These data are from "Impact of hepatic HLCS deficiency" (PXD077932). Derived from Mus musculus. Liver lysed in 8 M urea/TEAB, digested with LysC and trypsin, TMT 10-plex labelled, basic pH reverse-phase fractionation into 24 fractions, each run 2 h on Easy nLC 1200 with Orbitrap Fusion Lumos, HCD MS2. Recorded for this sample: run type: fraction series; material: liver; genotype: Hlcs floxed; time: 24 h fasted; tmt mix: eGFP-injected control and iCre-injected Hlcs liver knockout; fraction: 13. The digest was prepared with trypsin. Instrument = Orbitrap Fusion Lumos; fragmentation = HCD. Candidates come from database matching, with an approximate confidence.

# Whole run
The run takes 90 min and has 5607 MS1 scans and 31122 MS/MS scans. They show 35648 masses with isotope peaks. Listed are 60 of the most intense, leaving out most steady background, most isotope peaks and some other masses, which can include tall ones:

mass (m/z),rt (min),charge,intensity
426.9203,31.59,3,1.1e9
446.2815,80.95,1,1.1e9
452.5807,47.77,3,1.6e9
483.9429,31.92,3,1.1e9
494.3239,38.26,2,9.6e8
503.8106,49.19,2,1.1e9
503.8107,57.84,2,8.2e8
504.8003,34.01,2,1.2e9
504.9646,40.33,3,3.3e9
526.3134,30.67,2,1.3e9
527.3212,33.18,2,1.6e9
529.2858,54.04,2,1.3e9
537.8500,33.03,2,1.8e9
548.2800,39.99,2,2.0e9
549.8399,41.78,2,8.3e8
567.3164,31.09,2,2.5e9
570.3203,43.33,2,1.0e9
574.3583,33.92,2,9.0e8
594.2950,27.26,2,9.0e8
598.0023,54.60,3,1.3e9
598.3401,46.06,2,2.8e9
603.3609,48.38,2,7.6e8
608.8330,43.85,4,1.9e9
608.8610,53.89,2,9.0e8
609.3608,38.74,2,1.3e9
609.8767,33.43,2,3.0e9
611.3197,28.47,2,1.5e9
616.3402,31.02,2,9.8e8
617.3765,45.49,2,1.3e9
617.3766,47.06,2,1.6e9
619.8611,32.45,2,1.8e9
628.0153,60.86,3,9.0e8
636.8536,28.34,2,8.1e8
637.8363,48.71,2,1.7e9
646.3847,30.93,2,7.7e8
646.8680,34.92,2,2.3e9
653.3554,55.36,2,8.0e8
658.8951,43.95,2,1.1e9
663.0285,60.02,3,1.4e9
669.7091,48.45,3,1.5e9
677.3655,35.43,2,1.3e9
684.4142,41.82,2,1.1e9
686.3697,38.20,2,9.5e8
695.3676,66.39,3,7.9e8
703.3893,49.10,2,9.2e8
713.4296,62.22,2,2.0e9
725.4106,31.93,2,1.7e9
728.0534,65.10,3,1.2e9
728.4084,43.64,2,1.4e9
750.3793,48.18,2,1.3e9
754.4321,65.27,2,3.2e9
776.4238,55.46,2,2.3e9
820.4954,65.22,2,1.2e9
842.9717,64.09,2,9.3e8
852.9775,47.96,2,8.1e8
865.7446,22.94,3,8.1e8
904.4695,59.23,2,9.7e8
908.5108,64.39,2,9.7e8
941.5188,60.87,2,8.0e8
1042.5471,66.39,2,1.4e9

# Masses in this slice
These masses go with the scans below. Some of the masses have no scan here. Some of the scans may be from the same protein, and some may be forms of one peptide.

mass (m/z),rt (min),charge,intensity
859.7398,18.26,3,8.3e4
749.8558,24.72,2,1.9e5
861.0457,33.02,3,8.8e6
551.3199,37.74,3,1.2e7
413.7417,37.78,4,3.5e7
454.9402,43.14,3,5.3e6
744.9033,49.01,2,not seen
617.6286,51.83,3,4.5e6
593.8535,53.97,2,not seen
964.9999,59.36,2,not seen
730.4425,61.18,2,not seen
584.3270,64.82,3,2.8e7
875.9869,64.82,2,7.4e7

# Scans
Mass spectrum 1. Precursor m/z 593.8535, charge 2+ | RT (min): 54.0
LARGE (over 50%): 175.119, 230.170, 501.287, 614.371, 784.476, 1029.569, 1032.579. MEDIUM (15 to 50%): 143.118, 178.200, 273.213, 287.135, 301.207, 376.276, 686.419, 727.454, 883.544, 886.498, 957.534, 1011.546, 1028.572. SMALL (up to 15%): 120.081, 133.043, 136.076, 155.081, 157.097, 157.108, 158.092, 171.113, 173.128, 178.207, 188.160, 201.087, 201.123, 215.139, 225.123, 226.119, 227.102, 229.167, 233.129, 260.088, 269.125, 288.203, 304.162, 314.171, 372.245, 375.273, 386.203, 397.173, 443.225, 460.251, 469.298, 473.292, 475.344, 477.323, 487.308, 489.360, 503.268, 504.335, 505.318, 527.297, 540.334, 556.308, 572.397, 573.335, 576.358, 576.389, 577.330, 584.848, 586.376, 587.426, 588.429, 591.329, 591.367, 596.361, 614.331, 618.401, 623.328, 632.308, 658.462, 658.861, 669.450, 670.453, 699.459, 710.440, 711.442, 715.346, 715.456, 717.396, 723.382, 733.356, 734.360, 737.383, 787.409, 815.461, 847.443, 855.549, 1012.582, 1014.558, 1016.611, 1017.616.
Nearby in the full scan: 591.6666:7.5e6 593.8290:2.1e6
Proposed peptides:
1. (tmt)-AAELLGVER [high, 99%]
Protein: L-threonine aldolase (Tha1, Q6XPS7)
Fragment ions:
int LG-CO: 143.118
int GV: 157.097
y_1-H2O: 157.108
y_1-NH3: 158.092
int LG: 171.113
y_1: 175.119
int AE: 201.087
tag ion: 230.170
a_1: 273.213
y_2-NH3: 287.135
b_1: 301.207
y_2: 304.162
int AEL: 314.171
b_2: 372.245
y_3-NH3: 386.203
y_4-NH3: 443.225
y_4: 460.251
a_3: 473.292
b_3: 501.287
y_5-NH3: 556.308
y_5: 573.335
precursor-H2O²⁺: 584.848
a_4: 586.376
b_4-H2O: 596.361
b_4: 614.371
y_6: 686.419
a_5: 699.459
b_5: 727.454
b_6: 784.476
y_7: 815.461
a_7: 855.549
b_7: 883.544
y_8: 886.498
b_8: 1012.582

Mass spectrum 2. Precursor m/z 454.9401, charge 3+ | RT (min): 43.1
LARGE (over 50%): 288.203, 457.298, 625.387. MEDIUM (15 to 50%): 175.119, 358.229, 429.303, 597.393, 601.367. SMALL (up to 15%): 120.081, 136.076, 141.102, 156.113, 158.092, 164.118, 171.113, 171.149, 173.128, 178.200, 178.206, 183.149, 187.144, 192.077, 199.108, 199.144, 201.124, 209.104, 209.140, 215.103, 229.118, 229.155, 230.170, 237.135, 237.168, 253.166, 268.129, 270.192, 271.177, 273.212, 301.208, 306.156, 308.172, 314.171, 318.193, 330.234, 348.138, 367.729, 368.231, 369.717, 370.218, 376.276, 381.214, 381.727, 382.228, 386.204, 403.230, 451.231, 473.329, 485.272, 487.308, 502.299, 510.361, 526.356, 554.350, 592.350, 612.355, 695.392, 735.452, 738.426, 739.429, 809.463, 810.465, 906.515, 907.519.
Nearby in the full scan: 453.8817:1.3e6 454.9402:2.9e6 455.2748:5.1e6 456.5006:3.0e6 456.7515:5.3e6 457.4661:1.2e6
Proposed peptides:
1. (tmt)-AGVPAHVVDLR [high, 99%]
Protein: L-threonine aldolase (Tha1, Q6XPS7)
Fragment ions:
y_1-NH3: 158.092
int VV-CO: 171.149
y_1: 175.119
int VV: 199.144
int DL-CO: 201.124
int AH: 209.104
int HV-CO: 209.140
int VD: 215.103
int DL: 229.118
tag ion: 230.170
int HV: 237.135
y_2-H2O: 270.192
y_2-NH3: 271.177
a_1: 273.212
y_2: 288.203
b_1: 301.208
int PAH: 306.156
int AHV: 308.172
int VVD: 314.171
a_2: 330.234
b_2: 358.229
y_6²⁺: 369.717
b_6²⁺: 381.727
y_3-NH3: 386.204
y_3: 403.230
a_3: 429.303
int HVVD: 451.231
b_3: 457.298
y_4-NH3: 485.272
y_4: 502.299
a_4: 526.356
b_4: 554.350
a_5: 597.393
y_5: 601.367
b_5: 625.387
y_6: 738.426
y_7: 809.463
y_8: 906.515

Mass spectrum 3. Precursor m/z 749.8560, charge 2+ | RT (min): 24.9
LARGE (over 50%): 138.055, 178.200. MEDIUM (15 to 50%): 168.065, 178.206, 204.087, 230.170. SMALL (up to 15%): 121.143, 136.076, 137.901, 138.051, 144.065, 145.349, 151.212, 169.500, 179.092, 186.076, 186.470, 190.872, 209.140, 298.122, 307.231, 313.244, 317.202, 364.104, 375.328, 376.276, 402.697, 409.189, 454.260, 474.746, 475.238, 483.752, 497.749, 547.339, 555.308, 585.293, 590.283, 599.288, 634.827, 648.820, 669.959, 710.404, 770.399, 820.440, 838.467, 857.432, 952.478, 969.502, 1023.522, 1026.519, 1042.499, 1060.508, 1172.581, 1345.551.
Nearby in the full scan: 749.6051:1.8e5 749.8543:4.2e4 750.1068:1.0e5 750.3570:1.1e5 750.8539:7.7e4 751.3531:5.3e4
Proposed peptides: unassigned

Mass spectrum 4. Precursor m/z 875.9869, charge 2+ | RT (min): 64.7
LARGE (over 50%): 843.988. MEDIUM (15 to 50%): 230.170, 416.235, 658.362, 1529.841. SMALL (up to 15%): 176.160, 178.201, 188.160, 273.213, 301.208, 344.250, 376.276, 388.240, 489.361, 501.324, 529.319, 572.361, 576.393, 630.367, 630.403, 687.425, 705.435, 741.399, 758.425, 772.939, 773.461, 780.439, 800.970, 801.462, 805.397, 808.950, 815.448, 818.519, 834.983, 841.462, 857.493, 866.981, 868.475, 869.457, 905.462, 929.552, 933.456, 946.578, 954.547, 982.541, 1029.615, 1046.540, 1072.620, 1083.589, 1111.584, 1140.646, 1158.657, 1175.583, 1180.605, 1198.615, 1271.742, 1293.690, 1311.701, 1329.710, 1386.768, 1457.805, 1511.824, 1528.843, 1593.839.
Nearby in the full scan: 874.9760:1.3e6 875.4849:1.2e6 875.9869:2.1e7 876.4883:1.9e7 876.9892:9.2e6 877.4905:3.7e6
Proposed peptides:
1. (tmt)-ADLEM(ox)QIESLK(tmt) [high, 99%]
Protein: Keratin, type I cytoskeletal 14 (KRT14, P02533, Homo sapiens) (or a close relative), a common contaminant
Fragment ions:
tag ion: 230.170
a_1: 273.213
b_1: 301.208
y_1: 376.276
a_2: 388.240
b_2: 416.235
y_2: 489.361
a_3: 501.324
b_3: 529.319
y_3: 576.393
a_4: 630.367
b_4: 658.362
y_4-H2O: 687.425
y_4: 705.435
b_5-CH4SO: 741.399
b_5: 805.397
y_5: 818.519
precursor-CH4SO²⁺: 843.988
precursor-H2O²⁺: 866.981
b_6-CH4SO: 869.457
a_6: 905.462
y_6-NH3: 929.552
b_6: 933.456
y_6: 946.578
b_7-CH4SO: 982.541
y_7-CH4SO: 1029.615
b_7: 1046.540
b_8-CH4SO: 1111.584
y_8-CH4SO: 1158.657
b_8: 1175.583
b_9-CH4SO: 1198.615
y_9-CH4SO: 1271.742
b_10-CH4SO: 1311.701
y_10-CH4SO: 1386.768

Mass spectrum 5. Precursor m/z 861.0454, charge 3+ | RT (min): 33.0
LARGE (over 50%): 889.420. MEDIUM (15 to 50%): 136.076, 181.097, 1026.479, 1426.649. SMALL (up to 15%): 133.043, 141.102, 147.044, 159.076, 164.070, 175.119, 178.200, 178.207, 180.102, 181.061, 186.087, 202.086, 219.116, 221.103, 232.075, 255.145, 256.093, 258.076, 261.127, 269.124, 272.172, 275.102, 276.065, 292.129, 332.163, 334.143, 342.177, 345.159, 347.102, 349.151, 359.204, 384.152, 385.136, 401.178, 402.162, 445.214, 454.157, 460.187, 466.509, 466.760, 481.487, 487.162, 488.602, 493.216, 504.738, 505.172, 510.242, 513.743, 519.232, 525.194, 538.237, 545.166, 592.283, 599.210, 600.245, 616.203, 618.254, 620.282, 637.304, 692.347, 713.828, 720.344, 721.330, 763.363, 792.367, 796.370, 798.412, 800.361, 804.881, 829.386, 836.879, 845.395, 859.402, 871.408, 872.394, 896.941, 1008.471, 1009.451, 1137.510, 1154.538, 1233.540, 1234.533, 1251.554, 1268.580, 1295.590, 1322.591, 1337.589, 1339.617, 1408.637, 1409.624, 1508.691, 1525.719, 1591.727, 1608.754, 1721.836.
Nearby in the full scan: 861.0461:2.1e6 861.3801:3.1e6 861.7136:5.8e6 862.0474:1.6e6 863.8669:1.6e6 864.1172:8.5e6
Proposed peptides:
1. YQGTDC(cam)ALM(ox)VSANQHPATTC(cam)SPR [high, 99%]
Protein: 5-oxoprolinase (Oplah, Q8K010)
Fragment ions:
imm. C(cam): 133.043
imm. Y: 136.076
int GT: 159.076
y_1: 175.119
int QG: 186.087
int C(cam)A: 232.075
y_2-NH3: 255.145
int LM(ox): 261.127
y_2: 272.172
b_2-NH3: 275.102
int DC(cam): 276.065
b_2: 292.129
int ALM(ox): 332.163
int M(ox)VS: 334.143
y_3-NH3: 342.177
int C(cam)AL: 345.159
int DC(cam)A: 347.102
b_3: 349.151
y_3: 359.204
int SANQ: 401.178
int QGTD: 402.162
y_8²⁺: 445.214
int DC(cam)AL: 460.187
y_9-H2O²⁺: 504.738
y_9²⁺: 513.743
y_4: 519.232
int PATTC(cam)S: 618.254
y_5: 620.282
y_13²⁺: 713.828
y_6: 721.330
y_14²⁺: 763.363
y_7: 792.367
y_15-CH4SO²⁺: 804.881
y_15²⁺: 836.879
y_8-H2O: 871.408
y_8-NH3: 872.394
y_8: 889.420
y_9-H2O: 1008.471
y_9-NH3: 1009.451
y_9: 1026.479
y_10-NH3: 1137.510
y_10: 1154.538
y_11-NH3: 1251.554
y_11: 1268.580
y_12-NH3: 1322.591
y_12: 1339.617
y_13-H2O: 1408.637
y_13-NH3: 1409.624
y_13: 1426.649
y_14-NH3: 1508.691
y_14: 1525.719
y_15-CH4SO: 1608.754
y_16-CH4SO: 1721.836

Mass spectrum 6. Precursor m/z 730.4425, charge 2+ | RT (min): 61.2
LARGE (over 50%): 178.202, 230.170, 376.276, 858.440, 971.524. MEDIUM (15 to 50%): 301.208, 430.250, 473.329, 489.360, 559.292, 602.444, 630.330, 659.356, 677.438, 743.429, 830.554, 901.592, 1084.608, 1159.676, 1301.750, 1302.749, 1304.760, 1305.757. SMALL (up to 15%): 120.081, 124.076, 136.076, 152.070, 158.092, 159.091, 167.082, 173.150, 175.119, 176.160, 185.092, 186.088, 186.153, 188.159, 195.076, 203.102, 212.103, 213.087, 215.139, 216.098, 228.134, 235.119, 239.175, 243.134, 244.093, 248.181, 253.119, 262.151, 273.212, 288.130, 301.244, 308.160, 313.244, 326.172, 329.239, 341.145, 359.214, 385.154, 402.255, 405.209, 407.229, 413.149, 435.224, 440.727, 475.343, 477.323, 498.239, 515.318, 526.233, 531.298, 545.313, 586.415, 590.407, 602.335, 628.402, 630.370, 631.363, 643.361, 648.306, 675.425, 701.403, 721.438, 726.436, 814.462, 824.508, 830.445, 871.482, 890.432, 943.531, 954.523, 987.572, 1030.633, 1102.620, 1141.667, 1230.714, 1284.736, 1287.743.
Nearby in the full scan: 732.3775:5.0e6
Proposed peptides:
1. (tmt)-AEEAVELLK(tmt) [high, 99%]
Protein: tRNA-specific adenosine deaminase 2 (Adat2, Q6P6J0)
Fragment ions:
tag ion: 230.170
a_1: 273.212
b_1: 301.208
y_1: 376.276
a_2: 402.255
b_2: 430.250
y_2: 489.360
a_3: 531.298
b_3: 559.292
a_4: 602.335
y_3: 602.444
b_4: 630.330
precursor-H2O²⁺: 721.438
a_6: 830.445
y_5: 830.554
b_6: 858.440
y_6: 901.592
a_7: 943.531
b_7: 971.524
y_7: 1030.633
b_8: 1084.608
y_8-H2O: 1141.667
y_8: 1159.676

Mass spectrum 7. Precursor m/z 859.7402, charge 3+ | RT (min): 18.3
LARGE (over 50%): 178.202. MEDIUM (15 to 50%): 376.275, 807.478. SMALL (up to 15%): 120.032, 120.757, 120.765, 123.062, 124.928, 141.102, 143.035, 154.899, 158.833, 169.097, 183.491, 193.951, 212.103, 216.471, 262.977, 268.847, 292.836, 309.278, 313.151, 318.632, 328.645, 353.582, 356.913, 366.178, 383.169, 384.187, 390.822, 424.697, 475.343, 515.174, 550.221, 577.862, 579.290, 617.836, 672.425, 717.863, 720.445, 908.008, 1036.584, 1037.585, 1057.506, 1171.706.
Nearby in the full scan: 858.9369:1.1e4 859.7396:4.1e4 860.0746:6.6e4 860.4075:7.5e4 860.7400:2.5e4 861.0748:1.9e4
Proposed peptides: no confident match

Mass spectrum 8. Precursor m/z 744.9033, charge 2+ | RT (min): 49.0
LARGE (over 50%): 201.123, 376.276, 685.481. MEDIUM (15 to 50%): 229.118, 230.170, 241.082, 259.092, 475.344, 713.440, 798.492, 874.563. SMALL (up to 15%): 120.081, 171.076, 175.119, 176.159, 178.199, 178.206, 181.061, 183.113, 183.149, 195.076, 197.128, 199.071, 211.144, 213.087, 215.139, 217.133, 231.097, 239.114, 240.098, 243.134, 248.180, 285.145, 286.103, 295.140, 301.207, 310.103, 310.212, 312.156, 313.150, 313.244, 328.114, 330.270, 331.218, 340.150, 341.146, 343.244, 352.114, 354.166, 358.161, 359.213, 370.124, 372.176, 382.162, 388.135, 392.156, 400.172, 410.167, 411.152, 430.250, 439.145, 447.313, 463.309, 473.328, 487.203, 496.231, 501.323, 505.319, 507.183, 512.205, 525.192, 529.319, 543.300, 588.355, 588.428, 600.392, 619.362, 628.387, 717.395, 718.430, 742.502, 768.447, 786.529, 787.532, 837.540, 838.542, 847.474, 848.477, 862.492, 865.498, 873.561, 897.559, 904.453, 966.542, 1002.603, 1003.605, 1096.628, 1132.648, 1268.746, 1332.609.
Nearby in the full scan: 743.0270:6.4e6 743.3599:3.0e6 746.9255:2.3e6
Proposed peptides:
1. DLEEESTPIVK(tmt) [high, 99%]
Protein: Endoplasmic reticulum transmembrane helix translocase (Atp13a1, Q9EPE9)
Fragment ions:
int PI-CO: 183.149
a_2: 201.123
int PI: 211.144
int LE-CO: 215.139
b_2: 229.118
tag ion: 230.170
int EE-CO: 231.097
int EE-H2O: 241.082
int LE: 243.134
int EE: 259.092
int PIV: 310.212
b_3-H2O: 340.150
int LEE-H2O: 354.166
b_3: 358.161
int EEE-H2O: 370.124
int LEE: 372.176
y_1: 376.276
int EEE: 388.135
y_2: 475.344
b_4: 487.203
y_3: 588.428
y_4: 685.481
y_5: 786.529
y_6: 873.561
y_7: 1002.603

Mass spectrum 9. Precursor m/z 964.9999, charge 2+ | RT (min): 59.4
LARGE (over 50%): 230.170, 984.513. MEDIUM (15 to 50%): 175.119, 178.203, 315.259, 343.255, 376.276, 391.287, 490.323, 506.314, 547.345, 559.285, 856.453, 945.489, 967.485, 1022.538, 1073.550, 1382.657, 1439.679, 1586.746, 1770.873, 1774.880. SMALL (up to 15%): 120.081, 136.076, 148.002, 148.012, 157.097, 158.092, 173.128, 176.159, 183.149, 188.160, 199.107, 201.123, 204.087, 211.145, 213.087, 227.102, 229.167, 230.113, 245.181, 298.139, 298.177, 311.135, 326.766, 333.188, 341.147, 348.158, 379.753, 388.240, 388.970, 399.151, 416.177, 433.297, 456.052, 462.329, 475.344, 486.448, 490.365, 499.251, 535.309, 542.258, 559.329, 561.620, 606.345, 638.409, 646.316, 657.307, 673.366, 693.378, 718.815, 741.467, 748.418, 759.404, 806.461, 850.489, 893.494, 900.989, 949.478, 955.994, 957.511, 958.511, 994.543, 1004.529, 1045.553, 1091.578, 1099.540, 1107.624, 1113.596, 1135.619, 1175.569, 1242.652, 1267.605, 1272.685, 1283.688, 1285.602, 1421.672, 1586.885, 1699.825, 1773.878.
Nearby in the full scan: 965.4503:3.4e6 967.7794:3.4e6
Proposed peptides:
1. (tmt)-IFGPGEDQPLSPEASR [high, 99%]
Protein: 5-oxoprolinase (Oplah, Q8K010)
Fragment ions:
imm. F: 120.081
y_1-NH3: 158.092
int LS-CO: 173.128
y_1: 175.119
int PL-CO: 183.149
int PE-CO: 199.107
int LS: 201.123
int PL: 211.145
int PE: 227.102
tag ion: 230.170
int PEA: 298.139
int PLS: 298.177
a_1: 315.259
y_3: 333.188
int DQP: 341.147
b_1: 343.255
int PGED: 399.151
a_2: 462.329
b_2: 490.323
y_5-NH3: 542.258
b_3: 547.345
y_5: 559.285
y_6: 646.316
y_7: 759.404
y_8: 856.453
b_7: 945.489
precursor-H2O²⁺: 955.994
y_9-NH3: 967.485
y_9: 984.513
a_8: 1045.553
b_8: 1073.550
y_10: 1099.540
b_10: 1283.688
y_12: 1285.602
y_13: 1382.657
y_14-H2O: 1421.672
y_14: 1439.679
y_15: 1586.746

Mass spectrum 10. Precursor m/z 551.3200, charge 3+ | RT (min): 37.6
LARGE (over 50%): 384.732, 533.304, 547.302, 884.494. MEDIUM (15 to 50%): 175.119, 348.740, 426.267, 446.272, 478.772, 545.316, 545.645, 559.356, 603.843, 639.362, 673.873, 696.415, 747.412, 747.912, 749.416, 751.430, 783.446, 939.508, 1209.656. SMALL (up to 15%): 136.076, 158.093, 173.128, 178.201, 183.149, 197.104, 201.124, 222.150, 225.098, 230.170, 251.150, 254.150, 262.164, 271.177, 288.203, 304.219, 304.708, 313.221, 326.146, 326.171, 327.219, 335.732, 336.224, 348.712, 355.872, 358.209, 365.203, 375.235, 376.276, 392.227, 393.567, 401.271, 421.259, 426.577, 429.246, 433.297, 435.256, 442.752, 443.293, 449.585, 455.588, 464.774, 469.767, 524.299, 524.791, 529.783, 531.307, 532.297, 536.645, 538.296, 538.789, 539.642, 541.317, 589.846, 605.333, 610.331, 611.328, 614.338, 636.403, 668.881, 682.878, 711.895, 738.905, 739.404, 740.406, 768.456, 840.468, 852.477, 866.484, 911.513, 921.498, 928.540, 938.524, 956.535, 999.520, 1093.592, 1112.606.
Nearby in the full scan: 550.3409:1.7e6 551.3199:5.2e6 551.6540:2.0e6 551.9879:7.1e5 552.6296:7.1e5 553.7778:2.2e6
Proposed peptides:
1. (tmt)-GRPLDTSHIASIR [high, 99%]
Protein: 5-oxoprolinase (Oplah, Q8K010)
Fragment ions:
y_1-NH3: 158.093
int SI-CO: 173.128
y_1: 175.119
int SH-CO: 197.104
int SI: 201.124
b_2²⁺: 222.150
int SH: 225.098
tag ion: 230.170
int HI: 251.150
b_3-NH3²⁺: 262.164
y_2-NH3: 271.177
y_2: 288.203
int TSH: 326.146
int PLD: 326.171
b_4²⁺: 327.219
y_6²⁺: 348.712
y_3-NH3: 358.209
y_3: 375.235
b_5²⁺: 384.732
y_7²⁺: 392.227
b_2-NH3: 426.267
y_4-NH3: 429.246
b_6²⁺: 435.256
y_8²⁺: 442.752
b_2: 443.293
y_4: 446.272
b_7-H2O²⁺: 469.767
b_7²⁺: 478.772
b_8-H2O²⁺: 538.296
b_8-NH3²⁺: 538.789
precursor-H2O³⁺: 545.316
precursor-NH3³⁺: 545.645
b_8²⁺: 547.302
y_5: 559.356
b_9²⁺: 603.843
y_11²⁺: 605.333
b_4-NH3: 636.403
b_10²⁺: 639.362
b_11-H2O²⁺: 673.873
b_11²⁺: 682.878
y_6: 696.415
b_5-NH3: 751.430
b_5: 768.456
y_7: 783.446
b_6-NH3: 852.477
y_8-H2O: 866.484
y_8: 884.494
a_7: 928.540
b_7-H2O: 938.524
b_7-NH3: 939.508
b_7: 956.535
y_9: 999.520
b_8: 1093.592
y_10: 1112.606
y_11: 1209.656

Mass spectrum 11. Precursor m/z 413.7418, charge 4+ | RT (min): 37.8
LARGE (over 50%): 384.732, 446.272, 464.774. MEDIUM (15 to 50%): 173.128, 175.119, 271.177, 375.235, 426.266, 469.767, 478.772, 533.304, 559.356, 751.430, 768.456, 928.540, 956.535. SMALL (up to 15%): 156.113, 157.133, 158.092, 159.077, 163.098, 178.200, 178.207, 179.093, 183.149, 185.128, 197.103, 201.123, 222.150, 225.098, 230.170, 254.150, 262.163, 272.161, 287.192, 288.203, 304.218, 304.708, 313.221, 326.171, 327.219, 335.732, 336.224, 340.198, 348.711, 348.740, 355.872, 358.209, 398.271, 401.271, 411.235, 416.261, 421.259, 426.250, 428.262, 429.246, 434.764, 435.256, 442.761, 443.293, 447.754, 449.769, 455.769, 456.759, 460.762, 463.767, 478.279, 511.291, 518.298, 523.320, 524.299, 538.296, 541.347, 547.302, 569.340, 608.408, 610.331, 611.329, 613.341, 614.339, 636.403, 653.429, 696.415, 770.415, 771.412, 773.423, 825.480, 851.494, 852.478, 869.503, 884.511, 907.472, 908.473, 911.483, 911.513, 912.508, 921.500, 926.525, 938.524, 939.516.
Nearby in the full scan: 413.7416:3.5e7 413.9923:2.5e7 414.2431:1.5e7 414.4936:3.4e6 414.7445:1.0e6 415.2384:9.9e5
Same neutral mass as scan 10, in a different charge state and at about the same time. Shared peaks include scan 10's b_8²⁺, y_1, y_2, y_3, y_4, y_5, y_6 and y_6²⁺.
Proposed peptides:
1. (tmt)-GRPLDTSHIASIR [high, 99%]
Protein: 5-oxoprolinase (Oplah, Q8K010)
Fragment ions:
int IA-CO: 157.133
y_1-NH3: 158.092
int AS: 159.077
int SI-CO: 173.128
y_1: 175.119
int IA: 185.128
int SH-CO: 197.103
int SI: 201.123
b_2²⁺: 222.150
int SH: 225.098
tag ion: 230.170
int IAS-H2O: 254.150
b_3-NH3²⁺: 262.163
y_2-NH3: 271.177
int IAS: 272.161
b_1: 287.192
y_2: 288.203
int PLD: 326.171
b_4²⁺: 327.219
y_6-NH3²⁺: 340.198
y_6²⁺: 348.711
y_3-NH3: 358.209
y_3: 375.235
b_5²⁺: 384.732
b_6-H2O²⁺: 426.250
b_2-NH3: 426.266
y_4-H2O: 428.262
y_4-NH3: 429.246
b_6²⁺: 435.256
b_2: 443.293
y_4: 446.272
b_7-H2O²⁺: 469.767
b_7²⁺: 478.772
b_3-NH3: 523.320
b_8-H2O²⁺: 538.296
y_5-H2O: 541.347
b_8²⁺: 547.302
y_5: 559.356
b_4-NH3: 636.403
b_4: 653.429
y_6: 696.415
b_5-NH3: 751.430
b_5: 768.456
b_6-H2O: 851.494
b_6-NH3: 852.478
b_6: 869.503
a_7: 928.540
b_7-H2O: 938.524
b_7-NH3: 939.516
b_7: 956.535

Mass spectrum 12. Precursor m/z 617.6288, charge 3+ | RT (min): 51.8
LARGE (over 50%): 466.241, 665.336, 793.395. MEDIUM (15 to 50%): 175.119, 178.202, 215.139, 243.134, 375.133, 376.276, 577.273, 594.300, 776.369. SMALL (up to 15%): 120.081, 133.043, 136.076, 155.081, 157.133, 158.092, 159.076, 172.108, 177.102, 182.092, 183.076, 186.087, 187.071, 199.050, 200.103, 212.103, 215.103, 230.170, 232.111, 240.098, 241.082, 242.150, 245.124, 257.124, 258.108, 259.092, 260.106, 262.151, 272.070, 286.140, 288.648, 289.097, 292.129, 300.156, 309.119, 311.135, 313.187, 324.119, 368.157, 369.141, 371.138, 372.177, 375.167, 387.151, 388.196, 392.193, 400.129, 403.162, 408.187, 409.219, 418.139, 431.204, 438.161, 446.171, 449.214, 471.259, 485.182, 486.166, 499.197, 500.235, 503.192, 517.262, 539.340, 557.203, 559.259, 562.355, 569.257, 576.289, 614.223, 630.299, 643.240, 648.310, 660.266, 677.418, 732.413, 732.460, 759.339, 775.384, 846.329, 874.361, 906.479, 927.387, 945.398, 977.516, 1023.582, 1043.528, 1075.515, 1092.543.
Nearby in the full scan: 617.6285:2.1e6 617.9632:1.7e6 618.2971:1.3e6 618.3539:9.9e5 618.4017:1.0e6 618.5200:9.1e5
Proposed peptides:
1. LEEQC(cam)VDALQAQGFSR [high, 99%]
Protein: 5-oxoprolinase (Oplah, Q8K010)
Fragment ions:
imm. F: 120.081
imm. C(cam): 133.043
y_1-NH3: 158.092
int DA-CO: 159.076
int QA-CO: 172.108
y_1: 175.119
int QG: 186.087
int DA: 187.071
int QA: 200.103
int VD: 215.103
a_2: 215.139
int C(cam)V-CO: 232.111
int EQ-H2O: 240.098
int EE-H2O: 241.082
int LQ: 242.150
b_2: 243.134
y_2-NH3: 245.124
int AQG: 257.124
int EQ: 258.108
int EE: 259.092
int C(cam)V: 260.106
y_2: 262.151
int VDA: 286.140
y_5-H2O²⁺: 288.648
int QC(cam): 289.097
int GFS: 292.129
int DAL: 300.156
int ALQ: 313.187
int EEQ-H2O: 369.141
b_3: 372.177
int C(cam)VD: 375.133
int EEQ: 387.151
y_7-H2O²⁺: 388.196
y_3-NH3: 392.193
int EQC(cam)-H2O: 400.129
y_3: 409.219
int EQC(cam): 418.139
int C(cam)VDA: 446.171
y_4-NH3: 449.214
y_4: 466.241
b_4: 500.235
int QC(cam)VD: 503.192
y_5-H2O: 576.289
y_5-NH3: 577.273
y_5: 594.300
b_5-NH3: 643.240
y_6-NH3: 648.310
b_5: 660.266
y_6: 665.336
b_6: 759.339
y_7-H2O: 775.384
y_7-NH3: 776.369
y_7: 793.395
b_7: 874.361
y_8: 906.479
b_8-H2O: 927.387
b_8: 945.398
y_9: 977.516
y_10-NH3: 1075.515
y_10: 1092.543

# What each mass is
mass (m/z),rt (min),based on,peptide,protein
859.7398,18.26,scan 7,unknown,-
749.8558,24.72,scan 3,unknown,-
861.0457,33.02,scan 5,YQGTDC(cam)ALM(ox)VSANQHPATTC(cam)SPR,Oplah
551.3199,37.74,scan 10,(tmt)-GRPLDTSHIASIR,Oplah
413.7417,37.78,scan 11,(tmt)-GRPLDTSHIASIR,Oplah
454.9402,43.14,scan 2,(tmt)-AGVPAHVVDLR,Tha1
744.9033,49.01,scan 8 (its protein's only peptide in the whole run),DLEEESTPIVK(tmt),Atp13a1 (rests on one peptide)
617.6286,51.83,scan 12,LEEQC(cam)VDALQAQGFSR,Oplah
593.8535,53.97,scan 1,(tmt)-AAELLGVER,Tha1
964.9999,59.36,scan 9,(tmt)-IFGPGEDQPLSPEASR,Oplah
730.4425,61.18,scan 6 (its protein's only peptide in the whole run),(tmt)-AEEAVELLK(tmt),Adat2 (rests on one peptide)
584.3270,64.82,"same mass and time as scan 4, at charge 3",(tmt)-ADLEM(ox)QIESLK(tmt),"KRT14 of Homo sapiens (or a close relative), a contaminant"
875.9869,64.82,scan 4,(tmt)-ADLEM(ox)QIESLK(tmt),"KRT14 of Homo sapiens (or a close relative), a contaminant"

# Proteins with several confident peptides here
- Scans 1 and 2: 2 peptides of L-threonine aldolase (Tha1, Q6XPS7). These scans cover residues 34-44 and 82-90 of its 400 residues.
- Scans 5, 9, 10, 11 and 12: 4 peptides of 5-oxoprolinase (Oplah, Q8K010). These scans cover residues 66-78, 409-424, 554-569 and 582-604 of its 1288 residues.